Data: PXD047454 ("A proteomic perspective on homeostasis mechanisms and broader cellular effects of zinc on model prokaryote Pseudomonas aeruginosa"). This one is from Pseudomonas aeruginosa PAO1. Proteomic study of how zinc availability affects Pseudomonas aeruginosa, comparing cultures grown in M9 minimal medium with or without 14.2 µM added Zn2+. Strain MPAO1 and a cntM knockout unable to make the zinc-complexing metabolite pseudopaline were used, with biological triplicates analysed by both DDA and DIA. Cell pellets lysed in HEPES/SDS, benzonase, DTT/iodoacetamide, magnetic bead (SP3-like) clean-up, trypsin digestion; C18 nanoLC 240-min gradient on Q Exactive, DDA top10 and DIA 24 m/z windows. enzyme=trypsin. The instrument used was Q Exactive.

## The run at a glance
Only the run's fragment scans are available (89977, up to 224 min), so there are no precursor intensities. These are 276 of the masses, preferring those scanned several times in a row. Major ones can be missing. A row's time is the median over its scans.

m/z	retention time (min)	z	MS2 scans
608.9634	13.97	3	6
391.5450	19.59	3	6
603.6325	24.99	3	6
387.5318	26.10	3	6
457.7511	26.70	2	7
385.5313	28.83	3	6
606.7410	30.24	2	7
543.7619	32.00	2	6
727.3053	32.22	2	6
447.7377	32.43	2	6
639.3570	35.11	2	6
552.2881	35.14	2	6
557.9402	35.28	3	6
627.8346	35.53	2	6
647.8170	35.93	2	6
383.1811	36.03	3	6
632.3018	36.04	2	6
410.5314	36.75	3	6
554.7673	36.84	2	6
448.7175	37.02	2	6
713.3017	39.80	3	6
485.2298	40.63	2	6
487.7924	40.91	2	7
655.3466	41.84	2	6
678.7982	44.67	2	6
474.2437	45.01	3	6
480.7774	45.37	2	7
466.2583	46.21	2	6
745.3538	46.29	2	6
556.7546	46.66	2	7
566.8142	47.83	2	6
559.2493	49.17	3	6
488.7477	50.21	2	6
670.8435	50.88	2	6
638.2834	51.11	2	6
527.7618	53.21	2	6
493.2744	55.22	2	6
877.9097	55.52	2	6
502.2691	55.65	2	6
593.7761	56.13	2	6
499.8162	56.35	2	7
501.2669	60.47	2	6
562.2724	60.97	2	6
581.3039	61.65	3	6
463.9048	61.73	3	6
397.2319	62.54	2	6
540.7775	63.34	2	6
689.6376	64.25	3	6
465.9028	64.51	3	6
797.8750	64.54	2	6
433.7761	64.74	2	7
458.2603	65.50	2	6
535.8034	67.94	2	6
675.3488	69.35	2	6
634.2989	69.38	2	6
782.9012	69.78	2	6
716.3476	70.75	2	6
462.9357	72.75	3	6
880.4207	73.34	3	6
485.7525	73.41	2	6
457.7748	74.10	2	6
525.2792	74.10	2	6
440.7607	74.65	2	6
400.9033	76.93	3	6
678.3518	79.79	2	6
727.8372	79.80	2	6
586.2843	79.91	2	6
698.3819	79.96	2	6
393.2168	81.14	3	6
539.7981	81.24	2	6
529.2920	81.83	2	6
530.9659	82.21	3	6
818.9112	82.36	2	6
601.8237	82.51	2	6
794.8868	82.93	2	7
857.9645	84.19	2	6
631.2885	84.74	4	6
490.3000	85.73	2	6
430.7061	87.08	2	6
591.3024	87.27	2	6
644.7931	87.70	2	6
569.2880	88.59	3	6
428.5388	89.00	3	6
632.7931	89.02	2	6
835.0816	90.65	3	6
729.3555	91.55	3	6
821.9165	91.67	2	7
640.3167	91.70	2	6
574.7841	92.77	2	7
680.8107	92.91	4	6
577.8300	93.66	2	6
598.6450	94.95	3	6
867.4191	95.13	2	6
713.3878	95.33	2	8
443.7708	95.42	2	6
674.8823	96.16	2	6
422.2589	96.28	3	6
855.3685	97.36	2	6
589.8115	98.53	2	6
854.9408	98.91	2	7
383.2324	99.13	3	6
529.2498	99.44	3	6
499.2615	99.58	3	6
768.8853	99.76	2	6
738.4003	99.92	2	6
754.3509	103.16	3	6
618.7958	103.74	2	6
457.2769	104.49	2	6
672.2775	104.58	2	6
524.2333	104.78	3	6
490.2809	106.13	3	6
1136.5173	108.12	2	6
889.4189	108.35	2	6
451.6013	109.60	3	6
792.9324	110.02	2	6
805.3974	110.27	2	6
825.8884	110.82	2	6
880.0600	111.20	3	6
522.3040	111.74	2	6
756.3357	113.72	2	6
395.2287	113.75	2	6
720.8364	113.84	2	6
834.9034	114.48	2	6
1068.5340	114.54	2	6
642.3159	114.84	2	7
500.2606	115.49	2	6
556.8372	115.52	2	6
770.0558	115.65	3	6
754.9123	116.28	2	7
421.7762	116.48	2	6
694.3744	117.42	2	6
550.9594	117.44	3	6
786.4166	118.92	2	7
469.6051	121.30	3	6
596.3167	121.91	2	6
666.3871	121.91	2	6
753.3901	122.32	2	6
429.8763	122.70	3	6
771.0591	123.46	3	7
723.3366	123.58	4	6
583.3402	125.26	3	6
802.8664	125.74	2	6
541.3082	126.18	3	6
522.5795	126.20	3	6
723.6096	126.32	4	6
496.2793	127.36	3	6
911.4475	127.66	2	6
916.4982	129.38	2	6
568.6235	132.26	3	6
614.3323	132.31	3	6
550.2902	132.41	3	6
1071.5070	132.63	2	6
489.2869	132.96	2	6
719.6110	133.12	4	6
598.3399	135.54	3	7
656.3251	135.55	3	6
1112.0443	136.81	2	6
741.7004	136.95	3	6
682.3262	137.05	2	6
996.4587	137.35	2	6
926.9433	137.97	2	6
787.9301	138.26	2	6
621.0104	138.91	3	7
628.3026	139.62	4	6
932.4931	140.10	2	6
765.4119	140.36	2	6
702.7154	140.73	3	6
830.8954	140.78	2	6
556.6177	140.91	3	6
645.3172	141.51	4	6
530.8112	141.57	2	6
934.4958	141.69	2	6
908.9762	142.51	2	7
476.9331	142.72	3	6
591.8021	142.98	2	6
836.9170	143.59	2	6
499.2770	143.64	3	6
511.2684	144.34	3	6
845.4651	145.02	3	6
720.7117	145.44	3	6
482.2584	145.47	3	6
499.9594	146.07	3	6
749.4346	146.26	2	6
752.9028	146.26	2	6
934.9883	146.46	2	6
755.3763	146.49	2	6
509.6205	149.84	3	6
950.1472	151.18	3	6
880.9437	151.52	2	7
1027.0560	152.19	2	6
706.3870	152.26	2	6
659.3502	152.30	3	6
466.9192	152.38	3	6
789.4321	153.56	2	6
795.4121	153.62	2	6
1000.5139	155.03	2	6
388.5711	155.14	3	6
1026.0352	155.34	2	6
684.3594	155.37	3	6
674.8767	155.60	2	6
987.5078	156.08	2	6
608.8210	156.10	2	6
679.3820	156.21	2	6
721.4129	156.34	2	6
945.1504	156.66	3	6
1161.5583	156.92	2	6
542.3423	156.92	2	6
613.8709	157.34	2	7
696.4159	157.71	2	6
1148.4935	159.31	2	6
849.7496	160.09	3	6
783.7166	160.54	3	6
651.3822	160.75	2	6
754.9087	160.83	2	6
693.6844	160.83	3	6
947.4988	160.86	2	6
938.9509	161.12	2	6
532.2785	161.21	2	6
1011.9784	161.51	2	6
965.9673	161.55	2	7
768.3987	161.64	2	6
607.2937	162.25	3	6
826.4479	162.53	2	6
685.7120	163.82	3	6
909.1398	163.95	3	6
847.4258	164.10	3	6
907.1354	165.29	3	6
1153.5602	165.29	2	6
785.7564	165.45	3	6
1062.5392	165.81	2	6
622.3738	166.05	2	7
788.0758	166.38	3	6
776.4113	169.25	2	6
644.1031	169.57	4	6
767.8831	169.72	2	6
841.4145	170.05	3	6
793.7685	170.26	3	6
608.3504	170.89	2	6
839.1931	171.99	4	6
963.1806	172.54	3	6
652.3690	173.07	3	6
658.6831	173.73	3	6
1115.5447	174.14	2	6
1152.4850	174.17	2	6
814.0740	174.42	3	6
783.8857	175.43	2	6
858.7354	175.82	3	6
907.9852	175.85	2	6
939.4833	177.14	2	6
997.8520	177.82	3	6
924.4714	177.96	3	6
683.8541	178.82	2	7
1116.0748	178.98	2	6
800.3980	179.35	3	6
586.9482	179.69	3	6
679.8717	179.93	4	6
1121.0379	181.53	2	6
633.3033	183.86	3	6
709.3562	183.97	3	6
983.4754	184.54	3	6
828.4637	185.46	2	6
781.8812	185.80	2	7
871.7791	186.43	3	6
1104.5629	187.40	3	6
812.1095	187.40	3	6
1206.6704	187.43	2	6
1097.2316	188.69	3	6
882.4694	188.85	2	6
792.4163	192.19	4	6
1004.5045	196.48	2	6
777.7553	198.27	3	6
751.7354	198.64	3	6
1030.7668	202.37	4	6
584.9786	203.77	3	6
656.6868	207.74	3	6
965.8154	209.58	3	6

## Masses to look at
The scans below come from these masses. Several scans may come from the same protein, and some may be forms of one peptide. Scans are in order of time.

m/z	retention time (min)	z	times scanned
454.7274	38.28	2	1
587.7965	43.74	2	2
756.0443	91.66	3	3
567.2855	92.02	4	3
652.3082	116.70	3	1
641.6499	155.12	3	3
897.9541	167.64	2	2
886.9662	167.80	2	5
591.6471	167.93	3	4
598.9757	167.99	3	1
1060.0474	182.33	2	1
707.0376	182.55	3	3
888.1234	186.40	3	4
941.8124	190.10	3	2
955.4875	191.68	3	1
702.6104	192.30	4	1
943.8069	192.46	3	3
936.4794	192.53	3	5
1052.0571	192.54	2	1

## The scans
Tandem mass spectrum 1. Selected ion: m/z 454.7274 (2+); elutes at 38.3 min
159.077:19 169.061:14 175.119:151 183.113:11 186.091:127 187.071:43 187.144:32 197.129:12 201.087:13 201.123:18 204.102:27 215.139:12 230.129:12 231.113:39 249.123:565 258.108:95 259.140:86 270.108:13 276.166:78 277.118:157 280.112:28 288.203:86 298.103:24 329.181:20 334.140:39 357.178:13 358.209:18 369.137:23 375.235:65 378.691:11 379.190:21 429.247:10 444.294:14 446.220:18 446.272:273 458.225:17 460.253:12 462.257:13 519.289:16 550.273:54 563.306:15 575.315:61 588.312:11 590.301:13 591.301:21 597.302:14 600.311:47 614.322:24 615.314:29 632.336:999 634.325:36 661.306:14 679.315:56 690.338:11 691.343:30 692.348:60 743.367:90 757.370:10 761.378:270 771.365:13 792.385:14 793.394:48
Annotated peaks: 175.12 -> y1, 276.17 -> y2, 375.24 -> y3, 446.27 -> y4, 575.32 -> y5, 632.34 -> y6, 761.38 -> y7, 277.12 -> b2, 334.14 -> b3, 259.14 -> y2-NH3, 358.21 -> y3-NH3, 429.25 -> y4-NH3, 614.32 -> y6-H2O, 615.31 -> y6-NH3, 743.37 -> y7-H2O, 249.12 -> a2, 159.08 -> internal-EG-CO, 169.06 -> internal-EG-H2O, 183.11 -> internal-VT-H2O, 187.07 -> internal-EG, 201.09 -> internal-EA, 201.12 -> internal-VT, 258.11 -> internal-GEA, 357.18 -> internal-GEAV
ID: FEGEAVTR
Match confidence: high, 99%
Competing matches: nothing close
Protein: Translation initiation factor IF-2 (infB, Q9HV55)

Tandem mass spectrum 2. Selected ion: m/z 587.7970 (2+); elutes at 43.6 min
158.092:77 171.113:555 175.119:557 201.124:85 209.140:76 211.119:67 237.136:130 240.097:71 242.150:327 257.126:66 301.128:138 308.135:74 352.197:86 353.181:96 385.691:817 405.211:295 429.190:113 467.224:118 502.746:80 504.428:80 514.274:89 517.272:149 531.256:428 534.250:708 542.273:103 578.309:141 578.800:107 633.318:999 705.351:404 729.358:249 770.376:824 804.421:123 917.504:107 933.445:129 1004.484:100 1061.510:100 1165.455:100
Annotated peaks: 175.12 -> y1, 534.25 -> y4, 633.32 -> y5, 933.45 -> y7, 467.22 -> y7^2+, 1004.48 -> y8, 502.75 -> y8^2+, 1061.51 -> y9, 531.26 -> y9^2+, 171.11 -> b2, 242.15 -> b3, 405.21 -> b4, 542.27 -> b5, 770.38 -> b7, 385.69 -> b7^2+, 158.09 -> y1-NH3, 514.27 -> a5, 578.80 -> prec-H2O^2+, 209.14 -> internal-HV-CO, 237.14 -> internal-HV, 301.13 -> internal-YH, 429.19 -> internal-GAYH
ID: IGAYHVETER
Match confidence: high, 99%
Competing matches: nothing close
Protein: Translation initiation factor IF-2 (infB, Q9HV55)

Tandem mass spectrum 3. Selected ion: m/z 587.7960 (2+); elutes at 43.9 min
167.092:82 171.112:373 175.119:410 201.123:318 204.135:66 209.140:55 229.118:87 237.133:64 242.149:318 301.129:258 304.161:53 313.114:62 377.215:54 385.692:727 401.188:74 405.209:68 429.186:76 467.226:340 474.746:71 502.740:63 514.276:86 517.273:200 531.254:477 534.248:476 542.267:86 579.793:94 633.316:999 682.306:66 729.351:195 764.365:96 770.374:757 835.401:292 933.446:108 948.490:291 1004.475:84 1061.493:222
The same precursor as scan 2 and at about the same time. The peaks in common include scan 2's y4, y5, y7, y7^2+, y8, y8^2+, y9 and y9^2+.
Annotated peaks: 175.12 -> y1, 304.16 -> y2, 534.25 -> y4, 633.32 -> y5, 933.45 -> y7, 467.23 -> y7^2+, 1004.48 -> y8, 502.74 -> y8^2+, 1061.49 -> y9, 531.25 -> y9^2+, 171.11 -> b2, 242.15 -> b3, 405.21 -> b4, 542.27 -> b5, 770.37 -> b7, 385.69 -> b7^2+, 377.22 -> a4, 514.28 -> a5, 201.12 -> internal-VE-CO, 209.14 -> internal-HV-CO, 229.12 -> internal-VE, 237.13 -> internal-HV, 301.13 -> internal-YH, 429.19 -> internal-GAYH
ID: IGAYHVETER
Match confidence: high, 99%
Competing matches: nothing close
Protein: Translation initiation factor IF-2 (infB, Q9HV55)

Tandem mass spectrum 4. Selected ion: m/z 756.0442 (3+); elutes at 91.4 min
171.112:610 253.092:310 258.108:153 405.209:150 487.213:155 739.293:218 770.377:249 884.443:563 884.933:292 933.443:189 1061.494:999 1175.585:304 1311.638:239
Annotated peaks: 405.21 -> y3, 770.38 -> y6, 933.44 -> y7, 1061.49 -> y9, 1311.64 -> y11, 884.44 -> y16^2+, 171.11 -> b2, 258.11 -> internal-AGE
ID: VAAGEAGGITQHIGAYHVETER
Match confidence: fairly high, 90%
Competing matches: nothing close
Protein: Translation initiation factor IF-2 (infB, Q9HV55)

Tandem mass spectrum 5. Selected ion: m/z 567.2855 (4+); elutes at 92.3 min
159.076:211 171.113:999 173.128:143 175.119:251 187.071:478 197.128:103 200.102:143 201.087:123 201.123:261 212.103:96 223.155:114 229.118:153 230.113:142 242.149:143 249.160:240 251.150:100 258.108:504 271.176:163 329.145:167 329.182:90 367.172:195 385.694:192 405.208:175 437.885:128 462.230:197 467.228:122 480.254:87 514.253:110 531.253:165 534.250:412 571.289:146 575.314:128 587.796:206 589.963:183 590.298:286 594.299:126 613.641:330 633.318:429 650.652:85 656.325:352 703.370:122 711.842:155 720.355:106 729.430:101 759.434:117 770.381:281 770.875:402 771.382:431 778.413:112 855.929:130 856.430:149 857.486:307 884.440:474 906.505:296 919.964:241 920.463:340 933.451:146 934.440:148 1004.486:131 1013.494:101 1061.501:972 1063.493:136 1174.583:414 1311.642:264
Same neutral mass as scan 4, at another charge. Recurring here: that scan's b2, y3, y6, y9, y11 and y16^2+.
Annotated peaks: 175.12 -> y1, 405.21 -> y3, 534.25 -> y4, 633.32 -> y5, 770.38 -> y6, 385.69 -> y6^2+, 467.23 -> y7^2+, 1004.49 -> y8, 1061.50 -> y9, 531.25 -> y9^2+, 1174.58 -> y10, 587.80 -> y10^2+, 1311.64 -> y11, 656.33 -> y11^2+, 437.89 -> y11^3+, 720.36 -> y12^2+, 770.88 -> y13^2+, 514.25 -> y13^3+, 855.93 -> y15^2+, 884.44 -> y16^2+, 589.96 -> y16^3+, 919.96 -> y17^2+, 613.64 -> y17^3+, 171.11 -> b2, 242.15 -> b3, 711.84 -> y12-NH3^2+, 159.08 -> internal-GE-CO, 187.07 -> internal-GE, 200.10 -> internal-AAG, 201.09 -> internal-EA, 201.12 -> internal-VE-CO, 212.10 -> internal-TQ-H2O, 223.16 -> internal-HI-CO, 229.12 -> internal-VE, 230.11 -> internal-TQ, 251.15 -> internal-HI, 258.11 -> internal-AGE, 329.15 -> internal-AAGE, 329.18 -> internal-GGIT, 367.17 -> internal-TQH, 480.25 -> internal-ITQH, 590.30 -> y16^3+ isotope, 771.38 -> y13^2+ isotope, 856.43 -> y15^2+ isotope, 920.46 -> y17^2+ isotope
ID: VAAGEAGGITQHIGAYHVETER
Match confidence: high, 99%
Competing matches: nothing close
Protein: Translation initiation factor IF-2 (infB, Q9HV55)

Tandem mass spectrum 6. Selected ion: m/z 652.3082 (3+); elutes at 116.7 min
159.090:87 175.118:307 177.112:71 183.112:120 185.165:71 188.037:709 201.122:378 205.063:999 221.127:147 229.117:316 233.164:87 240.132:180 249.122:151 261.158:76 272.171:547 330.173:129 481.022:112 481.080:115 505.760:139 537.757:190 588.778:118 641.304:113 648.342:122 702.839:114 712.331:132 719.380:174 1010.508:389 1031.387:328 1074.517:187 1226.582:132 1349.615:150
Annotated peaks: 175.12 -> y1, 641.30 -> y5, 1074.52 -> y10, 537.76 -> y10^2+, 205.06 -> b2, 648.34 -> y6-CH4SO, 719.38 -> y7-CH4SO, 1010.51 -> y10-CH4SO, 505.76 -> y10-CH4SO^2+, 1226.58 -> y12-CH4SO, 240.13 -> b3-CH4SO
ID: GM[Oxidation]VTFLDTPGHAAFTAM[Oxidation]R
Match confidence: fairly high, 90%
Competing matches: nothing close
Protein: Translation initiation factor IF-2 (infB, Q9HV55)

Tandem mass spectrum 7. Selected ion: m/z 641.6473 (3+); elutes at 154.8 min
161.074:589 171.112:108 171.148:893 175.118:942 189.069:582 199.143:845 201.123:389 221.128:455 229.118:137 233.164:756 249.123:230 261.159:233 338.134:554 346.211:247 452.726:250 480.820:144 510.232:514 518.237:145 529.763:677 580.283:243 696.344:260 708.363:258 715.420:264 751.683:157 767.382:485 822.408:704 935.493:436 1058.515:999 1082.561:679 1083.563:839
Annotated peaks: 175.12 -> y1, 696.34 -> y6, 767.38 -> y7, 452.73 -> y8^2+, 1058.52 -> y10, 529.76 -> y10^2+, 580.28 -> y11^2+, 189.07 -> b2, 518.24 -> b5-H2O, 161.07 -> a2
ID: GMVTFLDTPGHAAFTAMR
Match confidence: fairly high, 90%
Competing matches: nothing close
Protein: Translation initiation factor IF-2 (infB, Q9HV55)
Probably mixed in: VVFINTGFLDR (2+, m/z 640.85): 199.14 -> b2, 346.21 -> b3, 708.36 -> y6, 822.41 -> y7, 935.49 -> y8, 1082.56 -> y9

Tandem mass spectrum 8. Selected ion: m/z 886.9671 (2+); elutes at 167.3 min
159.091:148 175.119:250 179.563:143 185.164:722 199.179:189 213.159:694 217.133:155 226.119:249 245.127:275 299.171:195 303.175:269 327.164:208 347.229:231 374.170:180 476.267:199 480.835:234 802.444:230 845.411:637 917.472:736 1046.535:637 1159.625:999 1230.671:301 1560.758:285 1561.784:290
Annotated peaks: 347.23 -> y3, 476.27 -> y4, 1046.54 -> y9, 1159.63 -> y10, 1230.67 -> y11, 1560.76 -> y14, 213.16 -> b2, 185.16 -> a2, 299.17 -> internal-NAL
ID: LVSENALEEQLAESLK
Match confidence: fairly high, 90%
Competing matches: nothing close
Protein: Translation initiation factor IF-2 (infB, Q9HV55)

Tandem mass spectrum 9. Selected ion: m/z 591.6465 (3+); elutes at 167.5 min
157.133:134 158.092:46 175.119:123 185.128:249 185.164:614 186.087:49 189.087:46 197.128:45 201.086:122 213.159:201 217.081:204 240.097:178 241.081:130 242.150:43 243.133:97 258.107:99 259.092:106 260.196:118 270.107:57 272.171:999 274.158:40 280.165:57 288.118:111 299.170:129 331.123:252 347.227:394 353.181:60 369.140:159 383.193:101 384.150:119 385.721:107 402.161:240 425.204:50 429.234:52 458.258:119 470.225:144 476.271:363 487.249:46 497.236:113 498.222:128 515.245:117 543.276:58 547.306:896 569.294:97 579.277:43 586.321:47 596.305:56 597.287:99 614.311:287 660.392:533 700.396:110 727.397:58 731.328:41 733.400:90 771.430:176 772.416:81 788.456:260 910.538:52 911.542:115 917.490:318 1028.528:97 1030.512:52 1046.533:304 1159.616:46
The same neutral mass as scan 8, in a different charge state and at about the same time. Shared peaks include that scan's b2, y3, y4, y9 and y10.
Annotated peaks: 260.20 -> y2, 347.23 -> y3, 476.27 -> y4, 547.31 -> y5, 274.16 -> y5^2+, 660.39 -> y6, 788.46 -> y7, 917.49 -> y8, 1046.53 -> y9, 1159.62 -> y10, 213.16 -> b2, 429.23 -> b4, 543.28 -> b5, 614.31 -> b6, 727.40 -> b7, 458.26 -> y4-H2O, 771.43 -> y7-NH3, 385.72 -> y7-H2O^2+, 1028.53 -> y9-H2O, 596.31 -> b6-H2O, 597.29 -> b6-NH3, 185.16 -> a2, 586.32 -> a6, 157.13 -> internal-AL-CO, 158.09 -> internal-NA-CO, 185.13 -> internal-AL, 186.09 -> internal-NA, 189.09 -> internal-SE-CO, 201.09 -> internal-AE, 217.08 -> internal-SE, 240.10 -> internal-EQ-H2O, 241.08 -> internal-EE-H2O, 242.15 -> internal-QL, 243.13 -> internal-LE, 258.11 -> internal-EQ, 259.09 -> internal-EE, 270.11 -> internal-AES-H2O, 288.12 -> internal-AES, 299.17 -> internal-NAL, 331.12 -> internal-SEN, 402.16 -> internal-SENA
ID: LVSENALEEQLAESLK
Match confidence: high, 99%
Competing matches: nothing close
Protein: Translation initiation factor IF-2 (infB, Q9HV55)

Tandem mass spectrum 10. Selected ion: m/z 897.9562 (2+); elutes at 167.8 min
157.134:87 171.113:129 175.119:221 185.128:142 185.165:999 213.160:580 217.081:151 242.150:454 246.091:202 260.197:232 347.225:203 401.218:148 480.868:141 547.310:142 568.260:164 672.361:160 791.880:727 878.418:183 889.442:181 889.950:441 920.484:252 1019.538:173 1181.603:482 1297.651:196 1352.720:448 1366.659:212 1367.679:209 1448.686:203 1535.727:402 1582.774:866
Annotated peaks: 260.20 -> y2, 347.23 -> y3, 547.31 -> y5, 1181.60 -> y10, 1366.66 -> y12, 1582.77 -> y14, 791.88 -> y14^2+, 213.16 -> b2, 878.42 -> b8, 1448.69 -> b13, 1535.73 -> b14, 185.17 -> a2, 889.44 -> prec-NH3^2+, 157.13 -> internal-AL-CO, 185.13 -> internal-AL, 217.08 -> internal-SE, 242.15 -> internal-QL
ID: LVSENALEEQLAESLK + a sodium ion in place of a proton (+21.982 Da) (site open)
Match confidence: low, 40%
Competing matches: nothing close
Protein: Translation initiation factor IF-2 (infB, Q9HV55), if the peptide is right

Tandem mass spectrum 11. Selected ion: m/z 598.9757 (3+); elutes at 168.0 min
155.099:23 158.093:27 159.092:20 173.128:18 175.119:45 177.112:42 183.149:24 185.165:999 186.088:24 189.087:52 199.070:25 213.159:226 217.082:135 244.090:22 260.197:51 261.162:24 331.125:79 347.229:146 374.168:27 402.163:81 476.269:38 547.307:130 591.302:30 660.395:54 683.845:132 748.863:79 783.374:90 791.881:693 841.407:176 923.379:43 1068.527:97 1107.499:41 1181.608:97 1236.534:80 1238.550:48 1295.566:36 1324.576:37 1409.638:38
Against scan 8, this peptide measures about 21.99 Da heavier. Recurring here: that scan's b2, y3 and y4. Shifted by that mass: that scan's y9 to 1068.53, y10 to 1181.61.
Annotated peaks: 260.20 -> y2, 347.23 -> y3, 476.27 -> y4, 547.31 -> y5, 660.40 -> y6, 1068.53 -> y9, 1181.61 -> y10, 591.30 -> y10^2+, 683.85 -> y12^2+, 791.88 -> y14^2+, 841.41 -> y15^2+, 213.16 -> b2, 783.37 -> y14-NH3^2+, 185.17 -> a2, 158.09 -> internal-NA-CO, 186.09 -> internal-NA, 189.09 -> internal-SE-CO, 199.07 -> internal-SE-H2O, 217.08 -> internal-SE, 331.13 -> internal-SEN, 402.16 -> internal-SENA
ID: LVSENALEEQLAESLK and a sodium ion in place of a proton (+21.982 Da), position not fixed by the fragments
Match confidence: fairly high, 90%
Competing matches: nothing close
Protein: Translation initiation factor IF-2 (infB, Q9HV55)

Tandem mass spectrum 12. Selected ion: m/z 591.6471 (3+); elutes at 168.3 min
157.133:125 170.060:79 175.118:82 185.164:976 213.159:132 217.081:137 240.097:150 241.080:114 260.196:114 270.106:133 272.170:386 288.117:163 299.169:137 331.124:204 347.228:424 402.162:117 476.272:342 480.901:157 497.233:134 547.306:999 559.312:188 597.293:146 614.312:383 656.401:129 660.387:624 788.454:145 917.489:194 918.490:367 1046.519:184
Same neutral mass as scan 8, in a different charge state. Shared peaks include scan 8's b2, y3, y4 and y9.
Annotated peaks: 260.20 -> y2, 347.23 -> y3, 476.27 -> y4, 547.31 -> y5, 660.39 -> y6, 788.45 -> y7, 917.49 -> y8, 1046.52 -> y9, 213.16 -> b2, 614.31 -> b6, 597.29 -> b6-NH3, 185.16 -> a2, 217.08 -> internal-SE, 270.11 -> internal-AES-H2O, 288.12 -> internal-AES, 299.17 -> internal-NAL, 331.12 -> internal-SEN, 402.16 -> internal-SENA
ID: LVSENALEEQLAESLK
Match confidence: high, 99%
Competing matches: nothing close
Protein: Translation initiation factor IF-2 (infB, Q9HV55)

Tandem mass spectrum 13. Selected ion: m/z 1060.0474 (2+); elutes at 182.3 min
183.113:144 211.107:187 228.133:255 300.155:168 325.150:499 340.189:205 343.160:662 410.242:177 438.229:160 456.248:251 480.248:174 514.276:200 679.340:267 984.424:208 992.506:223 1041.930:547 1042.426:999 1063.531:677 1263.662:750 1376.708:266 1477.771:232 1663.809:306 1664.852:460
Annotated peaks: 480.25 -> y4, 679.34 -> y6, 992.51 -> y9, 1063.53 -> y10, 1263.66 -> y12, 1477.77 -> y14, 343.16 -> b3, 456.25 -> b4, 211.11 -> b2-H2O, 325.15 -> b3-H2O, 438.23 -> b4-H2O, 228.13 -> internal-NI, 300.16 -> internal-IGE
ID: EVNIGETITVAELAAQM[Oxidation]SVK
Match confidence: fairly high, 90%
Competing matches: nothing close
Protein: Translation initiation factor IF-2 (infB, Q9HV55)

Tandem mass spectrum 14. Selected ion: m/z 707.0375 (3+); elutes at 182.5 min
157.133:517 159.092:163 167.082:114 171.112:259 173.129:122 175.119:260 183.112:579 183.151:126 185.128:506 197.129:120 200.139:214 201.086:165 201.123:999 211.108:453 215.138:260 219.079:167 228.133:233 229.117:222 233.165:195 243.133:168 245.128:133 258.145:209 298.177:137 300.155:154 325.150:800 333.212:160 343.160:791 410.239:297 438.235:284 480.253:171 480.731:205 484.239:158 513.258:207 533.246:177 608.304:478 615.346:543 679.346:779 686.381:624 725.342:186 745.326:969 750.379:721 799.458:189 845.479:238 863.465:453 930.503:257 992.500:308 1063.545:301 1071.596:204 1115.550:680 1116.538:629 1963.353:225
The same neutral mass as scan 13, in a different charge state and at about the same time. The peaks in common include that scan's b3, y4, y6, y9 and y10.
Annotated peaks: 333.21 -> y3, 480.25 -> y4, 608.30 -> y5, 679.35 -> y6, 750.38 -> y7, 863.47 -> y8, 992.50 -> y9, 1063.55 -> y10, 229.12 -> b2, 343.16 -> b3, 513.26 -> b5, 615.35 -> y6-CH4SO, 686.38 -> y7-CH4SO, 211.11 -> b2-H2O, 325.15 -> b3-H2O, 438.24 -> b4-H2O, 725.34 -> b7-H2O, 201.12 -> a2, 157.13 -> internal-LA-CO, 171.11 -> internal-IG, 185.13 -> internal-LA, 197.13 -> internal-TI-H2O, 200.14 -> internal-NI-CO, 201.09 -> internal-AE, 215.14 -> internal-TI, 228.13 -> internal-NI, 243.13 -> internal-EL, 300.16 -> internal-IGE
ID: EVNIGETITVAELAAQM[Oxidation]SVK
Match confidence: high, 99%
Competing matches: nothing close
Protein: Translation initiation factor IF-2 (infB, Q9HV55)

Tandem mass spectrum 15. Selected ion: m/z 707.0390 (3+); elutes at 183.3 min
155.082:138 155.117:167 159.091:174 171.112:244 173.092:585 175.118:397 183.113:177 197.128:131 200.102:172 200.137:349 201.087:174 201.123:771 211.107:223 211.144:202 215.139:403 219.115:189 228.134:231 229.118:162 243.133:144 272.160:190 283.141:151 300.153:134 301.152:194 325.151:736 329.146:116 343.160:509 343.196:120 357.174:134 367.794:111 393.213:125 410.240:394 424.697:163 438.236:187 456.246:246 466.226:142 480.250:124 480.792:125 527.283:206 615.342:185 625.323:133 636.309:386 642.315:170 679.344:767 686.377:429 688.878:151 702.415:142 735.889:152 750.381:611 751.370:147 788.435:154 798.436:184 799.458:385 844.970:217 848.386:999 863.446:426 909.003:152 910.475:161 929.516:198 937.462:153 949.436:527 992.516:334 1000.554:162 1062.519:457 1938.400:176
The same precursor as scan 14. Recurring here: scan 14's b2, b3, y4, y6, y7 and y9.
Annotated peaks: 480.25 -> y4, 679.34 -> y6, 750.38 -> y7, 992.52 -> y9, 688.88 -> y13^2+, 229.12 -> b2, 343.16 -> b3, 456.25 -> b4, 642.32 -> b6, 211.11 -> b2-H2O, 325.15 -> b3-H2O, 438.24 -> b4-H2O, 201.12 -> a2, 272.16 -> internal-TVA
ID: EVNIGETITVAELAAQM[Oxidation]SVK
Match confidence: fairly high, 90%
Competing matches: nothing close
Protein: Translation initiation factor IF-2 (infB, Q9HV55)

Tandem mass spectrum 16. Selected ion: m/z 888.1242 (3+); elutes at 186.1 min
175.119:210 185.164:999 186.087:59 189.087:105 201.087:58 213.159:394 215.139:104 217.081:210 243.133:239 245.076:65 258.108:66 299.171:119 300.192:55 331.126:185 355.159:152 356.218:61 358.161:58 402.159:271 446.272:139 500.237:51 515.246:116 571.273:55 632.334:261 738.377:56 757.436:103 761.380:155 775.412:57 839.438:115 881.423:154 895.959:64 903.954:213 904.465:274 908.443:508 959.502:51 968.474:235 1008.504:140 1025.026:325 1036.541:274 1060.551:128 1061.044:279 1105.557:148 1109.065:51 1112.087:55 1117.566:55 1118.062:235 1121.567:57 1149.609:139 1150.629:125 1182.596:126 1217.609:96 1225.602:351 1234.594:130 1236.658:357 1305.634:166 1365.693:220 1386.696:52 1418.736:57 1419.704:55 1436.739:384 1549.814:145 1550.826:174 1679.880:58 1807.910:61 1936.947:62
Relative to scan 8, this peptide measures about 889.43 Da heavier. Shared peaks include scan 8's b2. Shifted by that mass: that scan's y3 to 1236.66 (y11 here), y4 to 1365.69 (y12 here).
Annotated peaks: 175.12 -> y1, 446.27 -> y4, 632.33 -> y6, 761.38 -> y7, 908.44 -> y8, 1036.54 -> y9, 1149.61 -> y10, 1236.66 -> y11, 1365.69 -> y12, 1436.74 -> y13, 1549.81 -> y14, 775.41 -> y14^2+, 839.44 -> y15^2+, 903.95 -> y16^2+, 968.47 -> y17^2+, 1025.03 -> y18^2+, 1060.55 -> y19^2+, 1117.57 -> y20^2+, 1225.60 -> y22^2+, 213.16 -> b2, 300.19 -> b3, 1109.07 -> b20^2+, 1418.74 -> y13-H2O, 1419.70 -> y13-NH3, 185.16 -> a2, 186.09 -> internal-NA, 189.09 -> internal-SE-CO, 201.09 -> internal-AE, 215.14 -> internal-LE-CO, 217.08 -> internal-SE, 243.13 -> internal-LE, 258.11 -> internal-EQ, 299.17 -> internal-NAL, 331.13 -> internal-SEN, 402.16 -> internal-SENA, 500.24 -> internal-LEEQ, 1061.04 -> y19^2+ isotope, 1550.83 -> y14 isotope
ID: LVSENALEEQLAESLKFEGEAVTR
Match confidence: high, 99%
Competing matches: nothing close
Protein: Translation initiation factor IF-2 (infB, Q9HV55)

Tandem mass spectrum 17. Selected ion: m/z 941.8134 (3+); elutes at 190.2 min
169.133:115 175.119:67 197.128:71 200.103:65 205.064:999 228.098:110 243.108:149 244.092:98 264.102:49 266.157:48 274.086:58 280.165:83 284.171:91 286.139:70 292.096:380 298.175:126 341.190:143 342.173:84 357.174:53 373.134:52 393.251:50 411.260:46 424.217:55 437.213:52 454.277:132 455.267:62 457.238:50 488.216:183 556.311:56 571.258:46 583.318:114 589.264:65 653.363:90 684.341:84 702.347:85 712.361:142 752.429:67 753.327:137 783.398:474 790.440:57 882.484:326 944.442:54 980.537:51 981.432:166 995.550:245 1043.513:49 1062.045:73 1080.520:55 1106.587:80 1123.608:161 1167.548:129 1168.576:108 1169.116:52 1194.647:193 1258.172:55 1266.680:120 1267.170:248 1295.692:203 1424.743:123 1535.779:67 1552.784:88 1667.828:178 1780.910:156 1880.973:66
Annotated peaks: 284.17 -> y2, 341.19 -> y3, 454.28 -> y4, 583.32 -> y5, 712.36 -> y6, 783.40 -> y7, 995.55 -> y9, 1123.61 -> y10, 1194.65 -> y11, 1295.69 -> y12, 1424.74 -> y13, 1552.78 -> y14, 1667.83 -> y15, 1780.91 -> y16, 205.06 -> b2, 292.10 -> b3, 488.22 -> b5, 589.26 -> b6, 702.35 -> b7, 944.44 -> b9, 1043.51 -> b10, 1106.59 -> y10-NH3, 1535.78 -> y14-NH3, 228.10 -> b3-CH4SO, 274.09 -> b3-H2O, 424.22 -> b5-CH4SO, 571.26 -> b6-H2O, 684.34 -> b7-H2O, 264.10 -> a3, 169.13 -> internal-PV-CO, 197.13 -> internal-PV, 200.10 -> internal-AQ, 243.11 -> internal-NQ, 244.09 -> internal-DQ, 280.17 -> internal-PVT-H2O, 298.18 -> internal-PVT, 357.17 -> internal-LDQ, 373.13 -> internal-DQE, 411.26 -> internal-PVTI, 437.21 -> internal-ELGH, 457.24 -> internal-TINQ, 653.36 -> internal-PVTINQ
ID: M[Oxidation]GSPVTINQVLDQETAQLVAEELGHK
Match confidence: high, 99%
Competing matches: nothing close
Protein: Translation initiation factor IF-2 (infB, Q9HV55)

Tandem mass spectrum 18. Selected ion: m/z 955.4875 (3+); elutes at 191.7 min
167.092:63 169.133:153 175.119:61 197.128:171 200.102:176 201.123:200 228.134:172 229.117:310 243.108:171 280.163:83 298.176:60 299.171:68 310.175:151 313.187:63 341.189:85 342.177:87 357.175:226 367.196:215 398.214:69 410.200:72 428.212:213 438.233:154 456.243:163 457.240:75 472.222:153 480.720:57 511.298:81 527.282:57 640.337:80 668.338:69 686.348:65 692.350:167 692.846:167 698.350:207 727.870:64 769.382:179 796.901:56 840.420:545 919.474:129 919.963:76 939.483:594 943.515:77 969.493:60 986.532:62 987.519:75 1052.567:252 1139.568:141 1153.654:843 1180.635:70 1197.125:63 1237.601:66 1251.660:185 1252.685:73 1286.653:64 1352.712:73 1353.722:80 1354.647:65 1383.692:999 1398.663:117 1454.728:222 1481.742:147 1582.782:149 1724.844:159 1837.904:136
Annotated peaks: 341.19 -> y2, 398.21 -> y3, 511.30 -> y4, 640.34 -> y5, 769.38 -> y6, 840.42 -> y7, 939.48 -> y8, 1052.57 -> y9, 1180.64 -> y10, 1251.66 -> y11, 1352.71 -> y12, 1481.74 -> y13, 1724.84 -> y15, 1837.90 -> y16, 919.47 -> y16^2+, 1197.13 -> y21^2+, 472.22 -> b5, 686.35 -> b7, 1383.69 -> b13, 796.90 -> y14-NH3^2+, 1286.65 -> y23-NH3^2+, 668.34 -> b7-H2O, 1237.60 -> b12-H2O, 169.13 -> internal-PV-CO, 197.13 -> internal-PV, 200.10 -> internal-AQ, 201.12 -> internal-VT, 228.13 -> internal-IN, 229.12 -> internal-LD, 243.11 -> internal-NQ, 280.16 -> internal-PVT-H2O, 298.18 -> internal-PVT, 313.19 -> internal-AQL, 342.18 -> internal-NQV, 357.18 -> internal-LDQ, 456.24 -> internal-QVLD, 457.24 -> internal-TINQ, 1353.72 -> y12 isotope
ID: MGSPVTINQVLDQETAQLVAEELGH[Carbamidomethyl]K
Match confidence: medium, 75%
Competing matches: nothing close
Protein: Translation initiation factor IF-2 (infB, Q9HV55), if the peptide is right

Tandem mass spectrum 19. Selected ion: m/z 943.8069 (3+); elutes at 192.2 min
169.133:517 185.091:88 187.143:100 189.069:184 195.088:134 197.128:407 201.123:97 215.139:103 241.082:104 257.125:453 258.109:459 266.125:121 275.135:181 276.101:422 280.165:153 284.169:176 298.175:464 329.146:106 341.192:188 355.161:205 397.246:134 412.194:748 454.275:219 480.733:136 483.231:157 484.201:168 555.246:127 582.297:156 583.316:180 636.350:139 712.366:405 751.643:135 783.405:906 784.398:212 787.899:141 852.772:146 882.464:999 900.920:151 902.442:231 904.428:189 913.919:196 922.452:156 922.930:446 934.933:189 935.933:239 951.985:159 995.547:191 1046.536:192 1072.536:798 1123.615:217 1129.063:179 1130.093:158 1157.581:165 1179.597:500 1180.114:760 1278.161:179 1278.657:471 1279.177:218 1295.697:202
Relative to scan 17, the neutral mass is about 5.98 Da heavier. Recurring here: that scan's y3, y4, y5, y6, y7, y9, y10 and y12.
Annotated peaks: 284.17 -> y2, 341.19 -> y3, 454.28 -> y4, 583.32 -> y5, 712.37 -> y6, 783.41 -> y7, 882.46 -> y8, 995.55 -> y9, 1123.62 -> y10, 1295.70 -> y12, 787.90 -> y14^2+, 1072.54 -> y19^2+, 1129.06 -> y20^2+, 1179.60 -> y21^2+, 189.07 -> b2, 276.10 -> b3, 1278.66 -> y12-NH3, 280.17 -> internal-PVT-H2O, 298.18 -> internal-PVT
ID: MGSPVTINQVLDQETAQLVAEELGHK with a sodium ion in place of a proton (+21.982 Da); the site is not settled
Match confidence: fairly high, 90%
Competing matches: nothing close
Protein: Translation initiation factor IF-2 (infB, Q9HV55)

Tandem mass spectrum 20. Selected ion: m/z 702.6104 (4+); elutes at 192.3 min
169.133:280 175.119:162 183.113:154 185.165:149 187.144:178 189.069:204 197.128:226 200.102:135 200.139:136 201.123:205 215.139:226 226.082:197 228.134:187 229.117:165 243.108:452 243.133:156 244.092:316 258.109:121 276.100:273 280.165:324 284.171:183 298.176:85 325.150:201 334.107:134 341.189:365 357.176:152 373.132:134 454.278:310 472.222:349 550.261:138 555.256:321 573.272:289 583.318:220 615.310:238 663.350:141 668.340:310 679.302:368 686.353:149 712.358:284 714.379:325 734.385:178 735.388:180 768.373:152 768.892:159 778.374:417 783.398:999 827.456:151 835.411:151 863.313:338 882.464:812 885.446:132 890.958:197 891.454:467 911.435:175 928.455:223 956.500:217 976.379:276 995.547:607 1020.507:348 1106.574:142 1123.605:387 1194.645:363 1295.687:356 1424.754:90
Compared with scan 17, this peptide measures about 16.01 Da lighter. Shared peaks include that scan's y5, y6, y7, y9, y10, y11, y12 and y13. Moved by the same mass: scan 17's b5 to 472.22, b6 to 573.27, b7 to 686.35, b9 to 928.46.
Annotated peaks: 284.17 -> y2, 341.19 -> y3, 454.28 -> y4, 583.32 -> y5, 712.36 -> y6, 783.40 -> y7, 882.46 -> y8, 995.55 -> y9, 1123.61 -> y10, 1194.65 -> y11, 1295.69 -> y12, 1424.75 -> y13, 890.96 -> y16^2+, 189.07 -> b2, 276.10 -> b3, 472.22 -> b5, 573.27 -> b6, 686.35 -> b7, 928.46 -> b9, 1106.57 -> y10-NH3, 555.26 -> b6-H2O, 668.34 -> b7-H2O, 911.44 -> b9-NH3, 169.13 -> internal-PV-CO, 183.11 -> internal-VT-H2O, 187.14 -> internal-TI-CO, 197.13 -> internal-PV, 200.10 -> internal-AQ, 200.14 -> internal-IN-CO, 201.12 -> internal-VT, 215.14 -> internal-TI, 228.13 -> internal-IN, 229.12 -> internal-LD, 243.11 -> internal-NQ, 243.13 -> internal-EL, 244.09 -> internal-DQ, 258.11 -> internal-QE, 280.17 -> internal-PVT-H2O, 298.18 -> internal-PVT, 357.18 -> internal-LDQ, 373.13 -> internal-DQE
ID: MGSPVTINQVLDQETAQLVAEELGHK
Match confidence: high, 99%
Competing matches: nothing close
Protein: Translation initiation factor IF-2 (infB, Q9HV55)

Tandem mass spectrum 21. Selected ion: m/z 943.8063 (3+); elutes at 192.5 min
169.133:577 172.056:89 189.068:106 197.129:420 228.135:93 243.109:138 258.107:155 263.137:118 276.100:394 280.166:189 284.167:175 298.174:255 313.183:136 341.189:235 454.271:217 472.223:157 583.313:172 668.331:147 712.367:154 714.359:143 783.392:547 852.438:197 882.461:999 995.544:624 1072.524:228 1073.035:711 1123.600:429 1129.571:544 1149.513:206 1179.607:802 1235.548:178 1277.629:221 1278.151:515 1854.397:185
Same precursor as scan 19 and at about the same time. A modification may sit on another residue here, which would move the fragments between the two sites. Recurring here: scan 19's y5, y6, y7, y8, y9, y10, y19^2+ and y21^2+.
Annotated peaks: 284.17 -> y2, 341.19 -> y3, 454.27 -> y4, 583.31 -> y5, 712.37 -> y6, 783.39 -> y7, 882.46 -> y8, 995.54 -> y9, 1123.60 -> y10, 1072.52 -> y19^2+, 1179.61 -> y21^2+, 189.07 -> b2, 276.10 -> b3, 472.22 -> b5, 1277.63 -> b12, 668.33 -> b7-H2O, 169.13 -> internal-PV-CO, 197.13 -> internal-PV, 228.14 -> internal-IN, 243.11 -> internal-NQ, 258.11 -> internal-QE, 280.17 -> internal-PVT-H2O, 298.17 -> internal-PVT, 313.18 -> internal-AQL
ID: MGSPVTINQVLDQETAQLVAEELGHK and a sodium ion in place of a proton (+21.982 Da), position not fixed by the fragments
Match confidence: fairly high, 90%
Competing matches: nothing close
Protein: Translation initiation factor IF-2 (infB, Q9HV55)

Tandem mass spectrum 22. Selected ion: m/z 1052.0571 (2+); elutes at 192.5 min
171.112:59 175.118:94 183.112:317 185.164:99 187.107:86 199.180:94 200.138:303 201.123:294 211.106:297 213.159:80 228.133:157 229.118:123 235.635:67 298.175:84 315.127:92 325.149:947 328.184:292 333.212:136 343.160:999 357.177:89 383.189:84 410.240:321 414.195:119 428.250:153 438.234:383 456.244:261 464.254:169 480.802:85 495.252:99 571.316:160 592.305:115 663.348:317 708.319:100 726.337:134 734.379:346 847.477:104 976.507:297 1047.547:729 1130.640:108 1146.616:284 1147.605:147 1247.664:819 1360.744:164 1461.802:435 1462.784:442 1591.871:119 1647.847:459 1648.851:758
Relative to scan 13, this peptide measures about 15.98 Da lighter. Shared peaks include scan 13's b3 and b4. Moved by the same mass: scan 13's y6 to 663.35, y9 to 976.51, y10 to 1047.55, y12 to 1247.66, y14 to 1461.80.
Annotated peaks: 333.21 -> y3, 464.25 -> y4, 592.31 -> y5, 663.35 -> y6, 734.38 -> y7, 847.48 -> y8, 976.51 -> y9, 1047.55 -> y10, 1146.62 -> y11, 1247.66 -> y12, 1360.74 -> y13, 1461.80 -> y14, 1647.85 -> y16, 229.12 -> b2, 343.16 -> b3, 456.24 -> b4, 211.11 -> b2-H2O, 325.15 -> b3-H2O, 438.23 -> b4-H2O, 495.25 -> b5-H2O, 201.12 -> a2, 428.25 -> a4, 171.11 -> internal-IG, 187.11 -> internal-SV, 200.14 -> internal-NI-CO, 228.13 -> internal-NI, 414.20 -> internal-NIGE, 1648.85 -> y16 isotope
ID: EVNIGETITVAELAAQMSVK
Match confidence: high, 99%
Competing matches: nothing close
Protein: Translation initiation factor IF-2 (infB, Q9HV55)

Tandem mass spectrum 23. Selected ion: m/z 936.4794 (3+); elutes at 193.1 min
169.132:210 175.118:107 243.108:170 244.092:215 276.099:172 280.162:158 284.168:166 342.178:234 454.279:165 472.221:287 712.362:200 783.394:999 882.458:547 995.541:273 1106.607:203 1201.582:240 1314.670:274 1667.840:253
The same neutral mass as scan 20, at another charge. The peaks in common include that scan's b3, b5, y2, y4, y6, y7, y8 and y9.
Annotated peaks: 284.17 -> y2, 454.28 -> y4, 712.36 -> y6, 783.39 -> y7, 882.46 -> y8, 995.54 -> y9, 1667.84 -> y15, 276.10 -> b3, 472.22 -> b5, 243.11 -> internal-NQ, 244.09 -> internal-DQ
ID: MGSPVTINQVLDQETAQLVAEELGHK
Match confidence: fairly high, 90%
Competing matches: nothing close
Protein: Translation initiation factor IF-2 (infB, Q9HV55)

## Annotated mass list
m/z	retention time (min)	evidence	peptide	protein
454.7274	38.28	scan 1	FEGEAVTR	infB
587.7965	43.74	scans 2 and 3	IGAYHVETER	infB
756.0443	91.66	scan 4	VAAGEAGGITQHIGAYHVETER	infB
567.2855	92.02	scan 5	VAAGEAGGITQHIGAYHVETER	infB
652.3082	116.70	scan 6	GM[Oxidation]VTFLDTPGHAAFTAM[Oxidation]R	infB
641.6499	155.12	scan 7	GMVTFLDTPGHAAFTAMR	infB
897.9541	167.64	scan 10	LVSENALEEQLAESLK plus a sodium ion in place of a proton (+21.982 Da), site not determined (only a guess)	infB, if the peptide is right
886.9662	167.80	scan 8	LVSENALEEQLAESLK	infB
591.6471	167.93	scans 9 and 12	LVSENALEEQLAESLK	infB
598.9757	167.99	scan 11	LVSENALEEQLAESLK and a sodium ion in place of a proton (+21.982 Da), position not fixed by the fragments	infB
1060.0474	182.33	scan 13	EVNIGETITVAELAAQM[Oxidation]SVK	infB
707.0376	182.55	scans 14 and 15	EVNIGETITVAELAAQM[Oxidation]SVK	infB
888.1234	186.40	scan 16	LVSENALEEQLAESLKFEGEAVTR	infB
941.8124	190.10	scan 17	M[Oxidation]GSPVTINQVLDQETAQLVAEELGHK	infB
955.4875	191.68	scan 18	MGSPVTINQVLDQETAQLVAEELGH[Carbamidomethyl]K (uncertain)	infB, if the peptide is right
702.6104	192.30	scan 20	MGSPVTINQVLDQETAQLVAEELGHK	infB
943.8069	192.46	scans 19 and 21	MGSPVTINQVLDQETAQLVAEELGHK + a sodium ion in place of a proton (+21.982 Da) (site open)	infB
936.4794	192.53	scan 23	MGSPVTINQVLDQETAQLVAEELGHK	infB
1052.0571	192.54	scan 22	EVNIGETITVAELAAQMSVK	infB

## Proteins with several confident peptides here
- Scans 1, 2, 3, 4, 5, 6, 7, 8, 9, 11, 12, 13, 14, 15, 16, 17, 19, 20, 21, 22 and 23: 8 peptides of Translation initiation factor IF-2 (infB, Q9HV55). These scans cover residues 260-279, 290-315, 318-341 and 367-406 of its 840 residues. Scans 10 and 18 may belong here too.